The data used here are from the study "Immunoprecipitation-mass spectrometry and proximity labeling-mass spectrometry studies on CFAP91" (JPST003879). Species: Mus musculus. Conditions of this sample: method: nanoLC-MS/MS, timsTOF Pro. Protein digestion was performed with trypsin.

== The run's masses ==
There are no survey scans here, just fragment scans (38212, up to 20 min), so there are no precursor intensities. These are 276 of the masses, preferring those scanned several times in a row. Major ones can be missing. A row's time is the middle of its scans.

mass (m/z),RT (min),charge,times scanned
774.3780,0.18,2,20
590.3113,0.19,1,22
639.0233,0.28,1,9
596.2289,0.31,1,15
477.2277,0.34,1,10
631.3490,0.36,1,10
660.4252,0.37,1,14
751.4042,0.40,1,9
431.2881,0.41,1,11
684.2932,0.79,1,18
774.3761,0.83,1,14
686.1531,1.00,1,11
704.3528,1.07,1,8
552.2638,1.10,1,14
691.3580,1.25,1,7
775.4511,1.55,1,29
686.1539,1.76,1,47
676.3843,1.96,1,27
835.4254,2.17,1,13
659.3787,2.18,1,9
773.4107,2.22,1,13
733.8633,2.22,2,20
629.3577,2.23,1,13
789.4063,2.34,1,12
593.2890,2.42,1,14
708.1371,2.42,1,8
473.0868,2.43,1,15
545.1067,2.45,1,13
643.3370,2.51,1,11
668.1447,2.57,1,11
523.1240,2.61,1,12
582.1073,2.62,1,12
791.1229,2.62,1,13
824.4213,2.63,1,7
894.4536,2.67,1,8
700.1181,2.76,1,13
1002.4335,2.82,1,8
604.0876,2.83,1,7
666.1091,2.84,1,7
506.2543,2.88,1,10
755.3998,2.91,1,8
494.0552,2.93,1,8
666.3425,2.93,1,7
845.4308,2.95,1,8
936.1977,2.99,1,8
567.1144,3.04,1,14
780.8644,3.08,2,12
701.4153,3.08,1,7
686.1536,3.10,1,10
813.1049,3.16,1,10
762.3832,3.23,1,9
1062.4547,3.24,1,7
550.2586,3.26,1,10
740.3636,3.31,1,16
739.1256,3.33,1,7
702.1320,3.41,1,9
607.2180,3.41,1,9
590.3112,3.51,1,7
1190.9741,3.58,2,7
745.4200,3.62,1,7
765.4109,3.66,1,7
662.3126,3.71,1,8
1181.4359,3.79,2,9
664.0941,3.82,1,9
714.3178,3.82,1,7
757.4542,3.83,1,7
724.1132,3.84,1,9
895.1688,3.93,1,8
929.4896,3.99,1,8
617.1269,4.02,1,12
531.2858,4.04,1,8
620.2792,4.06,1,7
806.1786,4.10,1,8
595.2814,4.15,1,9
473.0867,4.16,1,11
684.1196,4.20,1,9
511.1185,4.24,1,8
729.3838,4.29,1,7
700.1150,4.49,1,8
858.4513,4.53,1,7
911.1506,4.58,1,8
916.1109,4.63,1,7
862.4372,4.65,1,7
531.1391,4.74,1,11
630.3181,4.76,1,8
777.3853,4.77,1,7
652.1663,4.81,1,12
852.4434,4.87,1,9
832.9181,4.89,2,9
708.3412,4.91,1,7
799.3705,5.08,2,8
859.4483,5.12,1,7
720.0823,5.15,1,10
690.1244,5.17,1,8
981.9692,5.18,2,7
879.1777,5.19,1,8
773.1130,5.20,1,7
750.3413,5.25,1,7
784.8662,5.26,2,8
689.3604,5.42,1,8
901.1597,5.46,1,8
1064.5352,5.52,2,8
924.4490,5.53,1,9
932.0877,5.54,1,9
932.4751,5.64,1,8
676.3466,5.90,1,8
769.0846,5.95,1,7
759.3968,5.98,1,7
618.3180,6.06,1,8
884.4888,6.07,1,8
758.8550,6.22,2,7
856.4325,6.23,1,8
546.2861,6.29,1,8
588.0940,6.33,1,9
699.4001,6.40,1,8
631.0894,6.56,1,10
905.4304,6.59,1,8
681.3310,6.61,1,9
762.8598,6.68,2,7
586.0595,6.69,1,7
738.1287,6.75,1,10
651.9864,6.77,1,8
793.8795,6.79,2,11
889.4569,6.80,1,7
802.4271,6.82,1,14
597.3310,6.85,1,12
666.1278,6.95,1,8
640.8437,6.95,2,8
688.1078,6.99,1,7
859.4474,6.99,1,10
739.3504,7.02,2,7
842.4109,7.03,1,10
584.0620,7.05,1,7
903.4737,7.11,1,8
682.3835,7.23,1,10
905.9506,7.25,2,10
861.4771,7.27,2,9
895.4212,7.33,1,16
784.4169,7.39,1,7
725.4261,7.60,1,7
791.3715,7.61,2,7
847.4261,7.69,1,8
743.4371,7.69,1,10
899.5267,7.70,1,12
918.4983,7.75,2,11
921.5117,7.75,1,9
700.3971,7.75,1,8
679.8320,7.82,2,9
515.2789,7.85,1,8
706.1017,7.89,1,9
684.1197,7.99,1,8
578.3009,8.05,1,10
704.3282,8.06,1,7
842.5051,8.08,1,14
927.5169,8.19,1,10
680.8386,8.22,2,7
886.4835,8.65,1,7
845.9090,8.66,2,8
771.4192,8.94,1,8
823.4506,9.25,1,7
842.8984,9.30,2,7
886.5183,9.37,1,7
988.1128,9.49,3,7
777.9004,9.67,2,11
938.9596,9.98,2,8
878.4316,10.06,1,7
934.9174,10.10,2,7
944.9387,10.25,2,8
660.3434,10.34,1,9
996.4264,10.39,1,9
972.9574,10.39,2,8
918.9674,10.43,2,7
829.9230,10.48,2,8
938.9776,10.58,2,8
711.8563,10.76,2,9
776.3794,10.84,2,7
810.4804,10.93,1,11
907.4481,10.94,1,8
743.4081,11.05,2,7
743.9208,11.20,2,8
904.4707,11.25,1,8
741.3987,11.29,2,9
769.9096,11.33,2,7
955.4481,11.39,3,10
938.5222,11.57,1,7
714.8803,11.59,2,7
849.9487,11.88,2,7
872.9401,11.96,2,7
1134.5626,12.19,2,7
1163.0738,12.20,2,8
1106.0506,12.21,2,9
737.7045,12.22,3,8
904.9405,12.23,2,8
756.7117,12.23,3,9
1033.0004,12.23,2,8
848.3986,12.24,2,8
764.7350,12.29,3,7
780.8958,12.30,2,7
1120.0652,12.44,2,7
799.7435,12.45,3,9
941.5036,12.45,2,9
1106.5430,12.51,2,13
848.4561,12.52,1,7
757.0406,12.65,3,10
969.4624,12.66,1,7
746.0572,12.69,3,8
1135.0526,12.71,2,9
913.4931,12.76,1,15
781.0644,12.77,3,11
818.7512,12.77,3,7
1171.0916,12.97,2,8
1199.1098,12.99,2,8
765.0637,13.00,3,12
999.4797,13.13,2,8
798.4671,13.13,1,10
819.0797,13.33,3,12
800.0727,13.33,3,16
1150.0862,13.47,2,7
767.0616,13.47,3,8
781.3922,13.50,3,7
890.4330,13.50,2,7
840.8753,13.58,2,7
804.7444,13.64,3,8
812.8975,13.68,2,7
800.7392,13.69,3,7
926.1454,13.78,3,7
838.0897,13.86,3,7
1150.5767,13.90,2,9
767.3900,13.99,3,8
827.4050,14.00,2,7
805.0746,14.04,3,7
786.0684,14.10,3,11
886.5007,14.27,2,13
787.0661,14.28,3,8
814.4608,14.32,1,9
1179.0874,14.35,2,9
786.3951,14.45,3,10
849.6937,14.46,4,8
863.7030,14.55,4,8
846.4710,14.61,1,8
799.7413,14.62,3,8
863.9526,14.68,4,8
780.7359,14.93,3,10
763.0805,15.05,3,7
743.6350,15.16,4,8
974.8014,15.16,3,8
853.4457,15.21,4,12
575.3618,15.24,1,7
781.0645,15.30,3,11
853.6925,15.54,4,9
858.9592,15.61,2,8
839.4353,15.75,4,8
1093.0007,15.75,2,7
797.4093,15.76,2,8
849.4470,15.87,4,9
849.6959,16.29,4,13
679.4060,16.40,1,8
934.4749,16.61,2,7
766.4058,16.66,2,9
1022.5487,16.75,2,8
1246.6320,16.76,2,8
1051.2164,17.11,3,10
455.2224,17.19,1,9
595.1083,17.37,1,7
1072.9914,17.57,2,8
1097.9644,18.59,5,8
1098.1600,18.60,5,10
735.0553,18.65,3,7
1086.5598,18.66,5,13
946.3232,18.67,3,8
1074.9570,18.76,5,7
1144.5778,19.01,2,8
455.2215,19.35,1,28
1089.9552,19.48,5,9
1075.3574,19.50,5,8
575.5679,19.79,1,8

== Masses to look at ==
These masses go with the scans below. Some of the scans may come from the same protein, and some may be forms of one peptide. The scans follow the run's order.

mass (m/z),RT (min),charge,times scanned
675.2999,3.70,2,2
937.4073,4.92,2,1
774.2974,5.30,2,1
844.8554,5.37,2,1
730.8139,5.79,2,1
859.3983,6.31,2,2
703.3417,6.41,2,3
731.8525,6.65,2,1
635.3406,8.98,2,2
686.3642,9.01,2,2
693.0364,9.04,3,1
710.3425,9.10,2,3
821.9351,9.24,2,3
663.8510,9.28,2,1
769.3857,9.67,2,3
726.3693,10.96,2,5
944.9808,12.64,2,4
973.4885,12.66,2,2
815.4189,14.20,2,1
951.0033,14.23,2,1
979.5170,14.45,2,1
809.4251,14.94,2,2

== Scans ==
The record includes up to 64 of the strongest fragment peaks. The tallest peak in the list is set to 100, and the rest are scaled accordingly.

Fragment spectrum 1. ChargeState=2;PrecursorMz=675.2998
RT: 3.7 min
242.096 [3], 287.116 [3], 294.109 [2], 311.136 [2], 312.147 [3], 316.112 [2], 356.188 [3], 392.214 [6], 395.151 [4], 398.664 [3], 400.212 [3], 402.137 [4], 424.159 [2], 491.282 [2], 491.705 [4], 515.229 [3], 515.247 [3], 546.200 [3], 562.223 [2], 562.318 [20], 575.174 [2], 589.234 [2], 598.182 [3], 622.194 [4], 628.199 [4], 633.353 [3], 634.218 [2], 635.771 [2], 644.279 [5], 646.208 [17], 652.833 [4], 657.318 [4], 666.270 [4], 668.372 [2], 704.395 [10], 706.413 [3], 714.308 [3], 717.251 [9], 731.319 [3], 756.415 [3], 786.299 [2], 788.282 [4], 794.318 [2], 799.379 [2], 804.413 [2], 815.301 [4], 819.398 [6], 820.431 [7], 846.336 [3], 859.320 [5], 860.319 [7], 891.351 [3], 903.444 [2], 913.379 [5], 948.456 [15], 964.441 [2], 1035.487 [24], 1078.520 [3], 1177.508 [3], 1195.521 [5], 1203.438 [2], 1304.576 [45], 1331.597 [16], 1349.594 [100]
Fragment matches: 392.214 y4, 491.282 y5, 562.318 y6, 633.353 y7, 704.395 y8, 948.456 y10, 1035.487 y11, 1195.521 y12, 402.137 b3, 646.208 b5, 717.251 b6, 788.282 b7, 859.320 b8, 1177.508 y12-18, 628.199 b5-18, 287.116 a2, 1349.594 prec, 316.112 internal-EDA
Putative peptide: (+57.02)-PC(+57.02)SEDAAAVSASK [90%]

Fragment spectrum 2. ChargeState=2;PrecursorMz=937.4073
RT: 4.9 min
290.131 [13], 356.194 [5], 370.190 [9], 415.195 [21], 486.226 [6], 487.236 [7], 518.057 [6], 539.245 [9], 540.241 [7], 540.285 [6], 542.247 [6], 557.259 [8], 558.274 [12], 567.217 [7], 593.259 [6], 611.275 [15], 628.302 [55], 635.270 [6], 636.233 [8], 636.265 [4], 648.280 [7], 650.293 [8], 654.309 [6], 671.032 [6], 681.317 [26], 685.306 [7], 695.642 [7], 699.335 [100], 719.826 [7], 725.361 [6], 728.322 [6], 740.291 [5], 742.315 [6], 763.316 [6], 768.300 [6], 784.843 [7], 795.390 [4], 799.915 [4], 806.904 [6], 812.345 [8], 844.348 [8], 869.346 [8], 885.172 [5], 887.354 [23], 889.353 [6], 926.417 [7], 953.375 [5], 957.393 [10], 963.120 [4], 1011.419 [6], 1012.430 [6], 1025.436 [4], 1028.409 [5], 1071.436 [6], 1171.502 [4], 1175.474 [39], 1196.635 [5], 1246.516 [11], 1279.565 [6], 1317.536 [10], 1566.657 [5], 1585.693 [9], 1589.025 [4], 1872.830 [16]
Fragment matches: 290.131 y3, 648.280 y7, 1175.474 y12, 1246.516 y13, 1317.536 y14, 415.195 b5, 486.226 b6, 557.259 b7, 628.302 b8, 699.335 b9, 539.245 b7-18, 681.317 b9-18, 1279.565 b15-18, 1566.657 b18-18
Putative peptide: (+57.02)-GASAAAAAAPDNSNAASEPSS [35%]

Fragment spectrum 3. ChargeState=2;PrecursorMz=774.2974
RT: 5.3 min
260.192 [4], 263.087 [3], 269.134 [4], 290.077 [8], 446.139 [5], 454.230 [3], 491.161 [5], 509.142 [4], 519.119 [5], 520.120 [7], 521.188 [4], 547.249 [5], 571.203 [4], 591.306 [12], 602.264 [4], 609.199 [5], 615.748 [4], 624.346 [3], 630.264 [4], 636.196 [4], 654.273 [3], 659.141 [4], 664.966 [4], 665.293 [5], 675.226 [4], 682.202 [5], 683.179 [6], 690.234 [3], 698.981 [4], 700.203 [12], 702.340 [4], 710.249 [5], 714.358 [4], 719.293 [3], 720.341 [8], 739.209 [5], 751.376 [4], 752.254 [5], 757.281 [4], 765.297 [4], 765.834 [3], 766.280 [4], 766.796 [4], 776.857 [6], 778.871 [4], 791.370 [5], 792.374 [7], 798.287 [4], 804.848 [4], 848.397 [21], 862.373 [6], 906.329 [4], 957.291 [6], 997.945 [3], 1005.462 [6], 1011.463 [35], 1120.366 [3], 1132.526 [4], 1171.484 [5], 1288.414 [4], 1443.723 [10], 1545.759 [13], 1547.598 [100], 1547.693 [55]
Fragment matches: 260.192 y2, 591.306 y5, 720.341 y6, 791.370 y7, 848.397 y8, 1011.463 y9, 1171.484 y10, 290.077 b2, 700.203 b5, 957.291 b8, 1288.414 b11, 702.340 y6-18, 682.202 b5-18, 739.209 b6-18, 765.297 prec-18(2+), 1547.598 prec
Putative peptide: C(+57.02)ESC(+57.02)YGAESEDIK [99%]

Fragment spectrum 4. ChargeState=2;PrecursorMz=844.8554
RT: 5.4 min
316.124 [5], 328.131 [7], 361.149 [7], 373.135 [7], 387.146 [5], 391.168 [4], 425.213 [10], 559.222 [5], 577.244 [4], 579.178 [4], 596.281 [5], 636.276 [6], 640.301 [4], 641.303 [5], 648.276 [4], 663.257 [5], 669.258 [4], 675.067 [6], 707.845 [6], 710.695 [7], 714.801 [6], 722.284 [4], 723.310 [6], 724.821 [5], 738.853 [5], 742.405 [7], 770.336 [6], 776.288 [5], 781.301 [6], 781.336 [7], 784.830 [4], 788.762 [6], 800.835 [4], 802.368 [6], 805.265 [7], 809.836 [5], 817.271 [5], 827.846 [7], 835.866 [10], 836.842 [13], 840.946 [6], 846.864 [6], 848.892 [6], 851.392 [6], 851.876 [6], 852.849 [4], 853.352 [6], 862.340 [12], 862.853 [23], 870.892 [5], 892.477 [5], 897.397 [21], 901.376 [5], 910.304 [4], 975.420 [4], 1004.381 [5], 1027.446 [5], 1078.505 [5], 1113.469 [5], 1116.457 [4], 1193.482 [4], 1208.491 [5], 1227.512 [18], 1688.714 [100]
Fragment matches: 425.213 y3, 640.301 y5, 897.397 y7, 1113.469 y9, 1227.512 y10, 723.310 y12(2+), 714.801 y12-17(2+)
Putative peptide: ENFANSEQESQSYR [99%]

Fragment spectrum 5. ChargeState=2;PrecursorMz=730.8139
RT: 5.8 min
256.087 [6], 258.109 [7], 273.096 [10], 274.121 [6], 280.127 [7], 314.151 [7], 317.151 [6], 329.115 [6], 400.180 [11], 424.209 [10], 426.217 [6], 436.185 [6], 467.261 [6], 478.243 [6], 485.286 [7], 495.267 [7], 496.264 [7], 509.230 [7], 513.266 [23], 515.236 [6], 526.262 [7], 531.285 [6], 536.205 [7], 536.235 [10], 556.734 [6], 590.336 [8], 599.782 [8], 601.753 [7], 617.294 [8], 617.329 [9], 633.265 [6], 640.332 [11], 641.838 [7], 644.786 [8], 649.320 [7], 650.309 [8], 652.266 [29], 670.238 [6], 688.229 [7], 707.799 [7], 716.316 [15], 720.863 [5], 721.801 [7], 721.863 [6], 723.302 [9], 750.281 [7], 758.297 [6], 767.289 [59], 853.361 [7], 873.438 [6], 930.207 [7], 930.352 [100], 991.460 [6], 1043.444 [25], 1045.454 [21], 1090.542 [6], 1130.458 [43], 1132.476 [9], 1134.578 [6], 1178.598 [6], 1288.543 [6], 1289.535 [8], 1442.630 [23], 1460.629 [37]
Fragment matches: 652.266 y5, 767.289 y6, 930.352 y7, 1043.444 y8, 1130.458 y9, 1288.543 y11, 644.786 y11(2+), 531.285 b6, 750.281 y6-17, 556.734 y9-18(2+), 400.180 b5-18, 513.266 b6-18, 721.801 prec-18(2+), 1460.629 prec, 1289.535 y11 isotope
Putative peptide: TASASLYDTDC(+57.02)TR [99%]

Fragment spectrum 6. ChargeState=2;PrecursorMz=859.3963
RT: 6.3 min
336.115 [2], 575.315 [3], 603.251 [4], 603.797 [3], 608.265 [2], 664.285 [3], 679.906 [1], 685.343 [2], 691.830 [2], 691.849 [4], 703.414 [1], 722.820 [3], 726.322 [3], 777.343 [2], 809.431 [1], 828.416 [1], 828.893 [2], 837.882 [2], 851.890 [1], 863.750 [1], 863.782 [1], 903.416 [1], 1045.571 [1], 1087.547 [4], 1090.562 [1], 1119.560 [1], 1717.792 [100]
Fragment matches: 575.315 y6, 1087.547 y11, 691.849 y14(2+), 336.115 b2, 603.797 y12-18(2+), 777.343 b15-18(2+), 1717.792 prec
Putative peptide: (+57.02)-YDGTHPC(+57.02)LAAATQAGK [35%]

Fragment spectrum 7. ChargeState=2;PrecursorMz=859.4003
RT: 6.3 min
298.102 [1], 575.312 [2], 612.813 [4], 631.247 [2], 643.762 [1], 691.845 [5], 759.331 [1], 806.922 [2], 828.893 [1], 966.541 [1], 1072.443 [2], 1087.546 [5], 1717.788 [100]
Fragment matches: 575.312 y6, 1087.546 y11, 612.813 y12(2+), 691.845 y14(2+), 631.247 b5, 1072.443 b9, 1717.788 prec
Putative peptide: (+57.02)-YDGTHPC(+57.02)LAAATQAGK [35%]

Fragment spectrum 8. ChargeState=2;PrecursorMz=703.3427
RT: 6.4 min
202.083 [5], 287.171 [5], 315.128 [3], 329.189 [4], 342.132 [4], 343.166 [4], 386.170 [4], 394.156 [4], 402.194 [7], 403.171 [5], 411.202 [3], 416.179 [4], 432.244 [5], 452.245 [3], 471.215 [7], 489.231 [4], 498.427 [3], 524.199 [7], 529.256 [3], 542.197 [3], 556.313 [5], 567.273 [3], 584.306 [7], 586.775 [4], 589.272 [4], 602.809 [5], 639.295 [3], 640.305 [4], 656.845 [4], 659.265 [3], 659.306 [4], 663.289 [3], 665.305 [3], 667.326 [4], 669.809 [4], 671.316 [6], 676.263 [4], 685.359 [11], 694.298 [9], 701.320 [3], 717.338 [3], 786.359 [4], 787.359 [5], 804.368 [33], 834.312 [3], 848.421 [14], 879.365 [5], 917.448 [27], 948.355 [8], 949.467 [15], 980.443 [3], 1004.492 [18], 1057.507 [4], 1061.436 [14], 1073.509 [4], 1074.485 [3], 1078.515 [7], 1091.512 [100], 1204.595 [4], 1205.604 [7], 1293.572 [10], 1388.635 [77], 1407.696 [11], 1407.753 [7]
Fragment matches: 432.244 y4, 804.368 y7, 917.448 y8, 1004.492 y9, 1091.512 y10, 1204.595 y11, 602.809 y11(2+), 202.083 b2, 402.194 b4, 489.231 b5, 717.338 b7, 786.359 y7-18, 787.359 y7-17, 1073.509 y10-18, 1074.485 y10-17, 471.215 b5-18, 584.306 b6-18, 287.171 a3, 315.128 internal-QEG
Putative peptide: SNISSLDEQEGVK [99%]
Likely interfering peptide: QAEETYENIPGR, charge 2, m/z 703.83; its peaks: 329.189 y3, 685.359 y6, 848.421 y7, 949.467 y8, 1078.515 y9

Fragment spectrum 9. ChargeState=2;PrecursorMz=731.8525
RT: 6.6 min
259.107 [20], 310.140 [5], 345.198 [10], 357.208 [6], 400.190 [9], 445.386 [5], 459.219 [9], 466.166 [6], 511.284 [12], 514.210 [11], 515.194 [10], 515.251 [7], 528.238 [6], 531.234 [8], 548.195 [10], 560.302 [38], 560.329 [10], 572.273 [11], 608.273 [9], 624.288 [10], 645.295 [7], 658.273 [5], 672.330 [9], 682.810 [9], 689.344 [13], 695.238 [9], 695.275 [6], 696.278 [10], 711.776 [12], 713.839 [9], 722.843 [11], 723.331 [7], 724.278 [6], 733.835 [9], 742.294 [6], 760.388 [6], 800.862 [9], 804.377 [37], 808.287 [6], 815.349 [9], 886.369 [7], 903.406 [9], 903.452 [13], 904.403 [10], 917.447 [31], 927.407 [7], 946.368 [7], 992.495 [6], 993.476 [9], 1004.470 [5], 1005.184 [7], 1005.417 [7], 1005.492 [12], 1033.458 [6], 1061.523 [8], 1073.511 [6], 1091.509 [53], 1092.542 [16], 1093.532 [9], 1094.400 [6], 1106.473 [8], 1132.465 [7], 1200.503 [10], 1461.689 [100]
Against scan 8, the neutral mass is about 57.02 Da heavier. The peaks in common include scan 8's y7, y8, y9 and y10. Moved by the same mass: that scan's b2 to 259.107, b4 to 459.219.
Fragment matches: 560.302 y5, 689.344 y6, 804.377 y7, 917.447 y8, 1004.470 y9, 1091.509 y10, 259.107 b2, 459.219 b4, 903.406 b8, 672.330 y6-17, 1073.511 y10-18, 528.238 b5-18, 886.369 b8-17, 1200.503 b11-17, 722.843 prec-18(2+), 723.331 prec-17(2+), 904.403 b8 isotope
Putative peptide: (+57.02)-SNISSLDEQEGVK [70%]

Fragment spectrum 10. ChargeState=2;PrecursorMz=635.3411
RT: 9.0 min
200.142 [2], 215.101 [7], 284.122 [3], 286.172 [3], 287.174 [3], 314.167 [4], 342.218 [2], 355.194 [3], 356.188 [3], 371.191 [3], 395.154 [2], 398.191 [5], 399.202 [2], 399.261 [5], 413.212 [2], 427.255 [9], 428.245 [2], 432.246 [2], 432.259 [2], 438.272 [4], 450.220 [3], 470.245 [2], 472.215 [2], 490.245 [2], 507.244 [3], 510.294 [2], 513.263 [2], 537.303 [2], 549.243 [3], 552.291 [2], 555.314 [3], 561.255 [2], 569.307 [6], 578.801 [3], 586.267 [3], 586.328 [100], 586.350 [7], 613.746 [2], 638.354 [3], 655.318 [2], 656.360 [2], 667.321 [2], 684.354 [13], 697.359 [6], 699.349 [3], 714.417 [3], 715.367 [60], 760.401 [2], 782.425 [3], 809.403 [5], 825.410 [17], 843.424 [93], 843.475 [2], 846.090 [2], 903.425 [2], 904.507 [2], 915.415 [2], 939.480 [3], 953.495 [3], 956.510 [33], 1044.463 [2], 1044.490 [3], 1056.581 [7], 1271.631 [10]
Fragment matches: 432.259 y4, 586.328 y6, 715.367 y7, 843.424 y8, 956.510 y9, 215.101 b2, 314.167 b3, 427.255 b4, 555.314 b5, 684.354 b6, 569.307 y6-17, 697.359 y7-18, 825.410 y8-18, 413.212 y8-18(2+), 939.480 y9-17, 470.245 y9-17(2+), 537.303 b5-18, 667.321 b6-17, 286.172 a3, 399.261 a4, 656.360 a6, 284.122 internal-EPG, 355.194 internal-PGLS, 371.191 internal-IQE
Putative peptide: VDVIQEPGLSGR [99%]

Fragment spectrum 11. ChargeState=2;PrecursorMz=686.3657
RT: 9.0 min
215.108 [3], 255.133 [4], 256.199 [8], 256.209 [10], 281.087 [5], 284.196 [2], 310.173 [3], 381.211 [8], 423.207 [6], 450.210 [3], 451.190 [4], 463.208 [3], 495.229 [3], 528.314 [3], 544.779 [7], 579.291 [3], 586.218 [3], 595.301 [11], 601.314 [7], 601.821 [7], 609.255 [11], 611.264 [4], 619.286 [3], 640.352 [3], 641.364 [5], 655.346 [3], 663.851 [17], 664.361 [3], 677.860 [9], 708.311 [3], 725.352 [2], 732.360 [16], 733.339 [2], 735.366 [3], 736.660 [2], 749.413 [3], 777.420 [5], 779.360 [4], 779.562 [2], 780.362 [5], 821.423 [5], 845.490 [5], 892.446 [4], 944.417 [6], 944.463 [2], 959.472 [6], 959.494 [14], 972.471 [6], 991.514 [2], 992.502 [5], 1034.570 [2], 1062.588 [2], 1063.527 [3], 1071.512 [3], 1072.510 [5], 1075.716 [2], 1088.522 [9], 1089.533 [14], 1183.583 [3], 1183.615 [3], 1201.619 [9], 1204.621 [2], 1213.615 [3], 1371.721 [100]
Fragment matches: 310.173 y2, 381.211 y3, 595.301 y5, 732.360 y6, 959.494 y8, 1088.522 y9, 544.779 y9(2+), 1201.619 y10, 601.314 y10(2+), 284.196 b2, 640.352 b5, 777.420 b6, 892.446 b7, 991.514 b8, 1071.512 y9-17, 1183.615 y10-18, 256.199 a2, 677.860 prec-17(2+), 1371.721 prec
Putative peptide: (+57.02)-IIENLHDVAYK [85%]

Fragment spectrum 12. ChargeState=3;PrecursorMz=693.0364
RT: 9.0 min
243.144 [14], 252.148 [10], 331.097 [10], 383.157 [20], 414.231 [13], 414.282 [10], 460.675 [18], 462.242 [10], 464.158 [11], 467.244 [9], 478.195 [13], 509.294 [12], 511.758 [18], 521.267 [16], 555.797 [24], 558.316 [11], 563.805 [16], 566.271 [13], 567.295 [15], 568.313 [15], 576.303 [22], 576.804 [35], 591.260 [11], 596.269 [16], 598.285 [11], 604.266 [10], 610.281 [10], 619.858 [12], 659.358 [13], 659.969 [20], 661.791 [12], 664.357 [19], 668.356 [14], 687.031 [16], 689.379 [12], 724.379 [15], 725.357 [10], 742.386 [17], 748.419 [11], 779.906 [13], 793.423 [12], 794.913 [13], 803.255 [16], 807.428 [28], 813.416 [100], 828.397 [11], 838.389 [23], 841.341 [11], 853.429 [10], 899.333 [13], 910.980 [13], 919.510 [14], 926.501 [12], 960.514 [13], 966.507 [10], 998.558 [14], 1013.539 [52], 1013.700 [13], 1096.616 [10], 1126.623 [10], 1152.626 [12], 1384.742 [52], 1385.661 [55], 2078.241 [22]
Fragment matches: 568.313 y5, 742.386 y7, 813.416 y8, 926.501 y9, 1013.539 y10, 1126.623 y11, 563.805 y11(2+), 838.389 b8, 576.303 b11(2+), 668.356 b13(2+), 724.379 y7-18, 725.357 y7-17, 467.244 b9-18(2+), 567.295 b11-18(2+), 659.358 b13-18(2+), 687.031 prec-18(3+), 414.231 internal-VADK
Putative peptide: SAVADKHELLSLASSNHLGK [90%]

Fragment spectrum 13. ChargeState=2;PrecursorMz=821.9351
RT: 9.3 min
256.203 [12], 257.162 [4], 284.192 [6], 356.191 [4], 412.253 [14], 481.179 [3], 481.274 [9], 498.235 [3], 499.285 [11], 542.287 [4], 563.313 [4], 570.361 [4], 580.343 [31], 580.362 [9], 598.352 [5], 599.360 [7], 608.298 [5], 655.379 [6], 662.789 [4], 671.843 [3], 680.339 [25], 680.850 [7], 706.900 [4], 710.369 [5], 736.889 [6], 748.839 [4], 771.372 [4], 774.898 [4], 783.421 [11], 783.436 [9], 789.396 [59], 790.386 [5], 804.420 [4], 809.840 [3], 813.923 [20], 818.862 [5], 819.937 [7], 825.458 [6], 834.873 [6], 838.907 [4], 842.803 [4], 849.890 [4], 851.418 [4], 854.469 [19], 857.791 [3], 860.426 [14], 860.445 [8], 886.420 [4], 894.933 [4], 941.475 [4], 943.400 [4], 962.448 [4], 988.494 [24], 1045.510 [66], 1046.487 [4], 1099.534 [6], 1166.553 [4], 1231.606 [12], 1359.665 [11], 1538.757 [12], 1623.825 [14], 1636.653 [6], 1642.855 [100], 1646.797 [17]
Fragment matches: 563.313 y5, 789.396 y7, 860.445 y8, 988.494 y9, 1045.510 y10, 1231.606 y12, 1359.665 y13, 680.339 y13(2+), 736.889 y14(2+), 284.192 b2, 412.253 b3, 499.285 b4, 598.352 b5, 655.379 b6, 783.436 b7, 854.469 b8, 481.274 b4-18, 580.343 b5-18, 256.203 a2, 570.361 a5, 1642.855 prec, 356.191 internal-VGQA
Putative peptide: (+57.02)-LLQSVGQAPESISEK [85%]

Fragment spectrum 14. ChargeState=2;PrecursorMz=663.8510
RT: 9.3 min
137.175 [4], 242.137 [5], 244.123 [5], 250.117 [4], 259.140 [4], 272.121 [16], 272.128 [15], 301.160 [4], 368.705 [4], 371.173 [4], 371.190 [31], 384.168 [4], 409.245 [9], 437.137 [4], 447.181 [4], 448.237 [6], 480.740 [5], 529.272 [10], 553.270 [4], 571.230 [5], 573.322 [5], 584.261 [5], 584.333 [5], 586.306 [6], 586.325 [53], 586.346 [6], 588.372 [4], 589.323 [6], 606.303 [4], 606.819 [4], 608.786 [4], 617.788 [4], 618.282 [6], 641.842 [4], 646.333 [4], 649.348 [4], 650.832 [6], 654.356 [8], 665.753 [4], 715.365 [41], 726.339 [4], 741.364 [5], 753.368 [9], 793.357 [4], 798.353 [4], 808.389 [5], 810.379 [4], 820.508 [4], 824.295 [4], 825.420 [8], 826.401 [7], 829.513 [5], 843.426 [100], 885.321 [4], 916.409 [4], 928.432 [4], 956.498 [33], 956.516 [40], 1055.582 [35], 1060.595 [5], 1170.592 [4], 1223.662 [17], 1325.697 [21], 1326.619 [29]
Compared with scan 10, the neutral mass is about 57.02 Da heavier. The peaks in common include that scan's y6, y7, y8 and y9. Shifted by that mass: scan 10's b2 to 272.128, b3 to 371.190, b6 to 741.364.
Fragment matches: 586.325 y6, 715.365 y7, 843.426 y8, 956.516 y9, 1055.582 y10, 1170.592 y11, 272.128 b2, 371.190 b3, 741.364 b6, 301.160 y3-18, 825.420 y8-18, 826.401 y8-17, 244.123 a2
Putative peptide: (+57.02)-VDVIQEPGLSGR [80%]; VD(+57.02)VIQEPGLSGR [5%]

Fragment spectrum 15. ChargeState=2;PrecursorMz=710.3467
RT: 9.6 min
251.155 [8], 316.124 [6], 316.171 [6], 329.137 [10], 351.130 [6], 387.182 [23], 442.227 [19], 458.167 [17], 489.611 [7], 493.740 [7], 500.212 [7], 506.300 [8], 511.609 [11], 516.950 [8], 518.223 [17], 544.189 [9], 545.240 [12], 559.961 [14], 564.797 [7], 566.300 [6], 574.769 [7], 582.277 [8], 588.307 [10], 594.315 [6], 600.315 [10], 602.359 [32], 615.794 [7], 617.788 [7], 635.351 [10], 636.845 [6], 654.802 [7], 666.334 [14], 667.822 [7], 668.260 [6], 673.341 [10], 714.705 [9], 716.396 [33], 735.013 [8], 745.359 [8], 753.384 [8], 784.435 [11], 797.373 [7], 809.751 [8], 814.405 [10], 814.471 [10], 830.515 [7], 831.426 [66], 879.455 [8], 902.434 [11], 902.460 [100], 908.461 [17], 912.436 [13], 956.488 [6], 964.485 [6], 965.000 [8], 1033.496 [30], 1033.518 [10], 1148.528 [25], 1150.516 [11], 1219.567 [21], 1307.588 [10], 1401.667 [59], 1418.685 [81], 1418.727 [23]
Fragment matches: 602.359 y5, 716.396 y6, 831.426 y7, 902.460 y8, 1033.496 y9, 1148.528 y10, 574.769 y10(2+), 1219.567 y11, 387.182 b4, 518.223 b5, 814.405 y7-17, 500.212 b5-18, 316.124 internal-NSN
Putative peptide: LSADMADNSNLIR [99%]

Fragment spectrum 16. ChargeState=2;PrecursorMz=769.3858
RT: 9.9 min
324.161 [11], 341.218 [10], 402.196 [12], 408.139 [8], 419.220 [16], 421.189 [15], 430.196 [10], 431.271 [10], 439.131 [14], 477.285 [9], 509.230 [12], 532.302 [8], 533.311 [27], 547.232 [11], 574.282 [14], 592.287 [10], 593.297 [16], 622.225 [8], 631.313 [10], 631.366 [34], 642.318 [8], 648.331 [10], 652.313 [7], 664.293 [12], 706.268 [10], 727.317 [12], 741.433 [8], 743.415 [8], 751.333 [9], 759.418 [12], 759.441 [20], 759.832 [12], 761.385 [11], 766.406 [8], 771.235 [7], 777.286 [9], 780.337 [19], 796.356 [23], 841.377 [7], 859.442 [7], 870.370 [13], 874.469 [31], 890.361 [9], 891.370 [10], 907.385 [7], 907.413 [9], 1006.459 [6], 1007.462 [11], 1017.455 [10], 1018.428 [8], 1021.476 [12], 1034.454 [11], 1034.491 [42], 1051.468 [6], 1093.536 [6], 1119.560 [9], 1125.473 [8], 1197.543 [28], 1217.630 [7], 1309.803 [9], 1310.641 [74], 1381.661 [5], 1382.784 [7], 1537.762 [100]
Fragment matches: 419.220 y4, 532.302 y5, 631.366 y6, 759.441 y7, 874.469 y8, 1034.491 y9, 1197.543 y10, 1310.641 y11, 1381.661 y12, 341.218 b3, 907.385 b7, 1006.459 b8, 1119.560 b9, 402.196 y4-17, 741.433 y7-18, 1017.455 y9-17, 509.230 y9-17(2+), 890.361 b7-17, 1537.762 prec
Putative peptide: (+57.02)-VALYC(+57.02)DQVLQGSK [85%]

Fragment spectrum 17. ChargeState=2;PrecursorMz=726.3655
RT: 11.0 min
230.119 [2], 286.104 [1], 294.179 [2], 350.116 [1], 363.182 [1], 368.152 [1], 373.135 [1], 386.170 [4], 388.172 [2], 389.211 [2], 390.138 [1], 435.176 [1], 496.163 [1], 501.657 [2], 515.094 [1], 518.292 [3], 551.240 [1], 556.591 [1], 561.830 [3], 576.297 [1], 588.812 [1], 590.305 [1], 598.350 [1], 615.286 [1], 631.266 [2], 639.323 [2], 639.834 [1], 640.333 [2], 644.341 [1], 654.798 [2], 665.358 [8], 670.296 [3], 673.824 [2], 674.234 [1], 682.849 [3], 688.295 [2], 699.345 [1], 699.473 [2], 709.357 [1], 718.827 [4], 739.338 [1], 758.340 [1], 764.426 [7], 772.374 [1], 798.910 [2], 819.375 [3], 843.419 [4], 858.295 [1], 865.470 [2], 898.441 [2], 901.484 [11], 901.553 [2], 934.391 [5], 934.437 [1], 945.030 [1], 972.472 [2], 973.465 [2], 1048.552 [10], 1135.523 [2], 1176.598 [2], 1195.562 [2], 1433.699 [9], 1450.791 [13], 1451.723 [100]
Fragment matches: 518.292 y4, 665.358 y5, 764.426 y6, 901.484 y7, 1048.552 y8, 1176.598 y9, 588.812 y9(2+), 639.323 y10(2+), 682.849 y11(2+), 551.240 b5, 688.295 b6, 934.437 b8, 386.170 b4-18, 670.296 b6-18, 1451.723 prec
Putative peptide: SSTQFHVFELTR [99%]

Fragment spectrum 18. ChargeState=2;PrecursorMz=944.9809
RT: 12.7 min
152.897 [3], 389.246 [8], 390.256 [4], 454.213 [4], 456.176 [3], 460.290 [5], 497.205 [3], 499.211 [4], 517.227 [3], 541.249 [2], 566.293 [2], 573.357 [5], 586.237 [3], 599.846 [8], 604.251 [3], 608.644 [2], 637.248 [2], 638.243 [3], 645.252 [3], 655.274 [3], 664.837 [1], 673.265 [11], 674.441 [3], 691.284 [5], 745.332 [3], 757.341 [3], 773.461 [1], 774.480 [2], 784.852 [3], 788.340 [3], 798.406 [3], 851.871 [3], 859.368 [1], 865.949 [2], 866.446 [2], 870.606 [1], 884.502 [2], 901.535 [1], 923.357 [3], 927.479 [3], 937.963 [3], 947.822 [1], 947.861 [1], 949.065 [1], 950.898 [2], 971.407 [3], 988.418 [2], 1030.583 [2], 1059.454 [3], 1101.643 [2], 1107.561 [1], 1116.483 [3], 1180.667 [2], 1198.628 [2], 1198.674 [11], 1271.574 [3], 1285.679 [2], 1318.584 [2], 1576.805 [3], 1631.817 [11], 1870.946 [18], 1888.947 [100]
Fragment matches: 389.246 y3, 460.290 y4, 901.535 y8, 1030.583 y9, 1101.643 y10, 1198.674 y11, 599.846 y11(2+), 1631.817 y16, 865.949 y17(2+), 517.227 b6, 604.251 b7, 691.284 b8, 788.340 b9, 859.368 b10, 988.418 b11, 1116.483 b12, 1180.667 y11-18, 499.211 b6-18, 586.237 b7-18, 1888.947 prec, 866.446 y17(2+) isotope
Putative peptide: ASVGSDSSPAEQTVLATLR [99%]

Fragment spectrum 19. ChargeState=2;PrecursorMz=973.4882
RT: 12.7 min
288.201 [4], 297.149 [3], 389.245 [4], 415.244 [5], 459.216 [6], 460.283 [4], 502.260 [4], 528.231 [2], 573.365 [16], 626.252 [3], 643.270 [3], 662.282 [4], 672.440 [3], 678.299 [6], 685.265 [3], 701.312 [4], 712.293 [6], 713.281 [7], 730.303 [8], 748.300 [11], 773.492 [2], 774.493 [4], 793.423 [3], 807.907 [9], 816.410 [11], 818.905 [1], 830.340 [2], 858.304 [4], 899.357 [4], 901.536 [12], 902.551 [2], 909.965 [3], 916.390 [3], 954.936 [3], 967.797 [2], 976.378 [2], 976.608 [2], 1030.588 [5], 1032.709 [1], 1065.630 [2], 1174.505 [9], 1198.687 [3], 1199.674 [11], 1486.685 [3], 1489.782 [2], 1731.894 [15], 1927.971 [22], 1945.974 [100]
Compared with scan 18, this peptide measures about 57.01 Da heavier. Shared peaks include that scan's y3, y4, y8, y9 and y11. Shifted by that mass: scan 18's b8 to 748.300, b10 to 916.390.
Fragment matches: 288.201 y2, 389.245 y3, 460.283 y4, 573.365 y5, 672.440 y6, 773.492 y7, 901.536 y8, 1030.588 y9, 1198.687 y11, 816.410 y16(2+), 459.216 b5, 748.300 b8, 916.390 b10, 1486.685 b15, 807.907 y16-17(2+), 297.149 b3-18, 643.270 b7-18, 730.303 b8-18, 1945.974 prec
Putative peptide: (+57.02)-ASVGSDSSPAEQTVLATLR [70%]

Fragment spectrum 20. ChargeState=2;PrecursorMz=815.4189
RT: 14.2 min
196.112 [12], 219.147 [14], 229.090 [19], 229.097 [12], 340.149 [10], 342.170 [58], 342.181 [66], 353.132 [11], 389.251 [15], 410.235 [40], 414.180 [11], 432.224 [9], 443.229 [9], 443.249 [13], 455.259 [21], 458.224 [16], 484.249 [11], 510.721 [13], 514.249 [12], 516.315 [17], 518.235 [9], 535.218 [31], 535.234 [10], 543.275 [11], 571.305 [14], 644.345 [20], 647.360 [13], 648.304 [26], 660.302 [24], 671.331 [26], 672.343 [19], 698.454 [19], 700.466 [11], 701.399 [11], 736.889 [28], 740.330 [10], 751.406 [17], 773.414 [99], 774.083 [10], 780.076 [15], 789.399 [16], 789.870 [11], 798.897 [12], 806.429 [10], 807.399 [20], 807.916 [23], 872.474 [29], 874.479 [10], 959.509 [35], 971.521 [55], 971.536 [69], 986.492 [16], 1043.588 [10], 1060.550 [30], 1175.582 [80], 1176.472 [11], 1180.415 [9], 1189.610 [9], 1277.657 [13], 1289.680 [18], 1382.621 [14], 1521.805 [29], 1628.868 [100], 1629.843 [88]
Fragment matches: 516.315 y4, 773.414 y6, 872.474 y7, 959.509 y8, 1060.550 y9, 1175.582 y10, 229.090 b2, 342.181 b3, 455.259 b4, 671.331 b6, 986.492 b9, 806.429 prec-18(2+), 1629.843 prec, 443.249 internal-LLDT
Putative peptide: (+57.02)-GNLLDTSVEQDLIR [75%]

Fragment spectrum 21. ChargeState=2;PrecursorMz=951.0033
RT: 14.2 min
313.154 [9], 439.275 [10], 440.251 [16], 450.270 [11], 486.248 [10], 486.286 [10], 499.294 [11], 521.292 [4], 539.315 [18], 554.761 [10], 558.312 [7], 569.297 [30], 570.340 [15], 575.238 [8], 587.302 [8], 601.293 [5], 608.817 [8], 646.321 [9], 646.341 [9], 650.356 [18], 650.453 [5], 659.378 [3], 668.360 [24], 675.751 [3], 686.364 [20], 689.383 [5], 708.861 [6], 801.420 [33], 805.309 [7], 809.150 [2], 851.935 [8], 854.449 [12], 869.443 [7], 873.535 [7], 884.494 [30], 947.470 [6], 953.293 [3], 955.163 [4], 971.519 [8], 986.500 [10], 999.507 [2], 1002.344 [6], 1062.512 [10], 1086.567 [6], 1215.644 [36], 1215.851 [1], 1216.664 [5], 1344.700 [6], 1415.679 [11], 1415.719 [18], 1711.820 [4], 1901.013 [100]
Fragment matches: 499.294 y4, 570.340 y5, 884.494 y8, 971.519 y9, 1215.644 y11, 1344.700 y12, 1415.719 y13, 801.420 y15(2+), 486.286 b5, 686.364 b7, 539.315 b6-18, 668.360 b7-18, 999.507 b10-18, 1086.567 b11-18, 1901.013 prec, 646.321 internal-PFSSNI
Putative peptide: VTVSVAEPFSSNIANIPR [90%]

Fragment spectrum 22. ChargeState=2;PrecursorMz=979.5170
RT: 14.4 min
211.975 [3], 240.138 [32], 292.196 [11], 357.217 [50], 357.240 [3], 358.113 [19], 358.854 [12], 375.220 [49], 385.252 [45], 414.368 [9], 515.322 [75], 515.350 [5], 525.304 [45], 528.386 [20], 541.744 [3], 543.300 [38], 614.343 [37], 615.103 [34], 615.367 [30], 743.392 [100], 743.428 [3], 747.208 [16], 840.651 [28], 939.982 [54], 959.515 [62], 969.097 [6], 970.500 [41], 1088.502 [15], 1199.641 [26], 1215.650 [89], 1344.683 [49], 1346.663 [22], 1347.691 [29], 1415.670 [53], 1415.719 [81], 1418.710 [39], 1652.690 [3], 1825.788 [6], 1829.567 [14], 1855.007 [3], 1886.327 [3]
Fragment matches: 385.252 y3, 1215.650 y11, 1344.683 y12, 1415.719 y13, 357.217 b3, 543.300 b5, 614.343 b6, 743.392 b7, 240.138 b2-18, 525.304 b5-18, 970.500 prec-18(2+)
Putative peptide: (+57.02)-VTVSVAEPFSSNIANIPR [40%]

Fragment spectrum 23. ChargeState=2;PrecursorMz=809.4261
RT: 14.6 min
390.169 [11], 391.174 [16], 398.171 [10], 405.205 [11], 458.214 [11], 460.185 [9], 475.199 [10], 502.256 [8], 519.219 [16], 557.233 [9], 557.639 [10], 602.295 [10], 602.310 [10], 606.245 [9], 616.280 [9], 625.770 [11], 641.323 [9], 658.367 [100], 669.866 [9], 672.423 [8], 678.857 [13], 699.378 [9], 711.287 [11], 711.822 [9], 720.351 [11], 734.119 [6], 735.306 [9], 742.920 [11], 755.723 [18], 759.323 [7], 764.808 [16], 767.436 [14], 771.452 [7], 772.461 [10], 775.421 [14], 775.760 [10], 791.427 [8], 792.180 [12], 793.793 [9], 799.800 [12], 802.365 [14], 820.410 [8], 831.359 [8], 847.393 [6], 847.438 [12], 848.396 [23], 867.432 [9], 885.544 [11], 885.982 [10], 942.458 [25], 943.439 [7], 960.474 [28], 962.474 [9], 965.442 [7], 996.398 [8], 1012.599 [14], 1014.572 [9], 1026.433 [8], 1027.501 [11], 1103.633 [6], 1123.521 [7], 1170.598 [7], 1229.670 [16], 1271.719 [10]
Fragment matches: 658.367 y5, 771.452 y6, 1012.599 y9, 678.857 y12(2+), 519.219 b4, 606.245 b5, 847.393 b8, 960.474 b9, 1170.598 b11, 669.866 y12-18(2+), 942.458 b9-18, 943.439 b9-17
Putative peptide: FNQESGALIPLC(+57.02)LR [90%]

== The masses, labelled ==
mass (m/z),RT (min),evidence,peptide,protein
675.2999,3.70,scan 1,(+57.02)-PC(+57.02)SEDAAAVSASK,Dut
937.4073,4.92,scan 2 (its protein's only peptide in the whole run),(+57.02)-GASAAAAAAPDNSNAASEPSS (only a guess),"Sephs2, if the peptide is right (rests on one peptide)"
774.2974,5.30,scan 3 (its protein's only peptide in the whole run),C(+57.02)ESC(+57.02)YGAESEDIK,Ergic3 (rests on one peptide)
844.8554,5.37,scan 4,ENFANSEQESQSYR,Adam3
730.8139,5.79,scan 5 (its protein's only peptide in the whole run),TASASLYDTDC(+57.02)TR,Ccdc186 (rests on one peptide)
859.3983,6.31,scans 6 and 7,(+57.02)-YDGTHPC(+57.02)LAAATQAGK (only a guess),"Bbs2, if the peptide is right"
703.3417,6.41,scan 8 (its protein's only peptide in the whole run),SNISSLDEQEGVK,Ggct (rests on one peptide)
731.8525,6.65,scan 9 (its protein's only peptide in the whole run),(+57.02)-SNISSLDEQEGVK (uncertain),"Ggct, if the peptide is right (rests on one peptide)"
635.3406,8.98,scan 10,VDVIQEPGLSGR,Tmx4
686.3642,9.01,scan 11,(+57.02)-IIENLHDVAYK,Uqcrc2
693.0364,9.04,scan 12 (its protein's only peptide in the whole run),SAVADKHELLSLASSNHLGK,Eif3h (rests on one peptide)
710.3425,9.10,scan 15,LSADMADNSNLIR,Bbs2
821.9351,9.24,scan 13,(+57.02)-LLQSVGQAPESISEK,Nae1
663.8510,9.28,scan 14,(+57.02)-VDVIQEPGLSGR (site uncertain),Tmx4
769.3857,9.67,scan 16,(+57.02)-VALYC(+57.02)DQVLQGSK,Shcbp1l
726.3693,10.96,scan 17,SSTQFHVFELTR,Bbs2
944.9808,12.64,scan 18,ASVGSDSSPAEQTVLATLR,Shcbp1l
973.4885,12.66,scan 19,(+57.02)-ASVGSDSSPAEQTVLATLR (uncertain),"Shcbp1l, if the peptide is right"
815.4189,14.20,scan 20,(+57.02)-GNLLDTSVEQDLIR (uncertain),"Bbs2, if the peptide is right"
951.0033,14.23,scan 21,VTVSVAEPFSSNIANIPR,Shcbp1l
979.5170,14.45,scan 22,(+57.02)-VTVSVAEPFSSNIANIPR (only a guess),"Shcbp1l, if the peptide is right"
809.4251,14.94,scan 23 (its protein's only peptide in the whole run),FNQESGALIPLC(+57.02)LR,Sufu (rests on one peptide)

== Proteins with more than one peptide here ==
- Scans 15 and 17: 2 peptides of BBSome complex member BBS2 (Bbs2, Q9CWF6). These scans cover residues 465-476 and 610-622 of its 721 residues. Scans 6, 7 and 20 may belong here too.
- Scans 16, 18 and 21: 3 peptides of Testicular spindle-associated protein SHCBP1L (Shcbp1l, Q3TTP0). These scans cover residues 12-30, 109-121 and 186-203 of its 639 residues. Scans 19 and 22 may belong here too.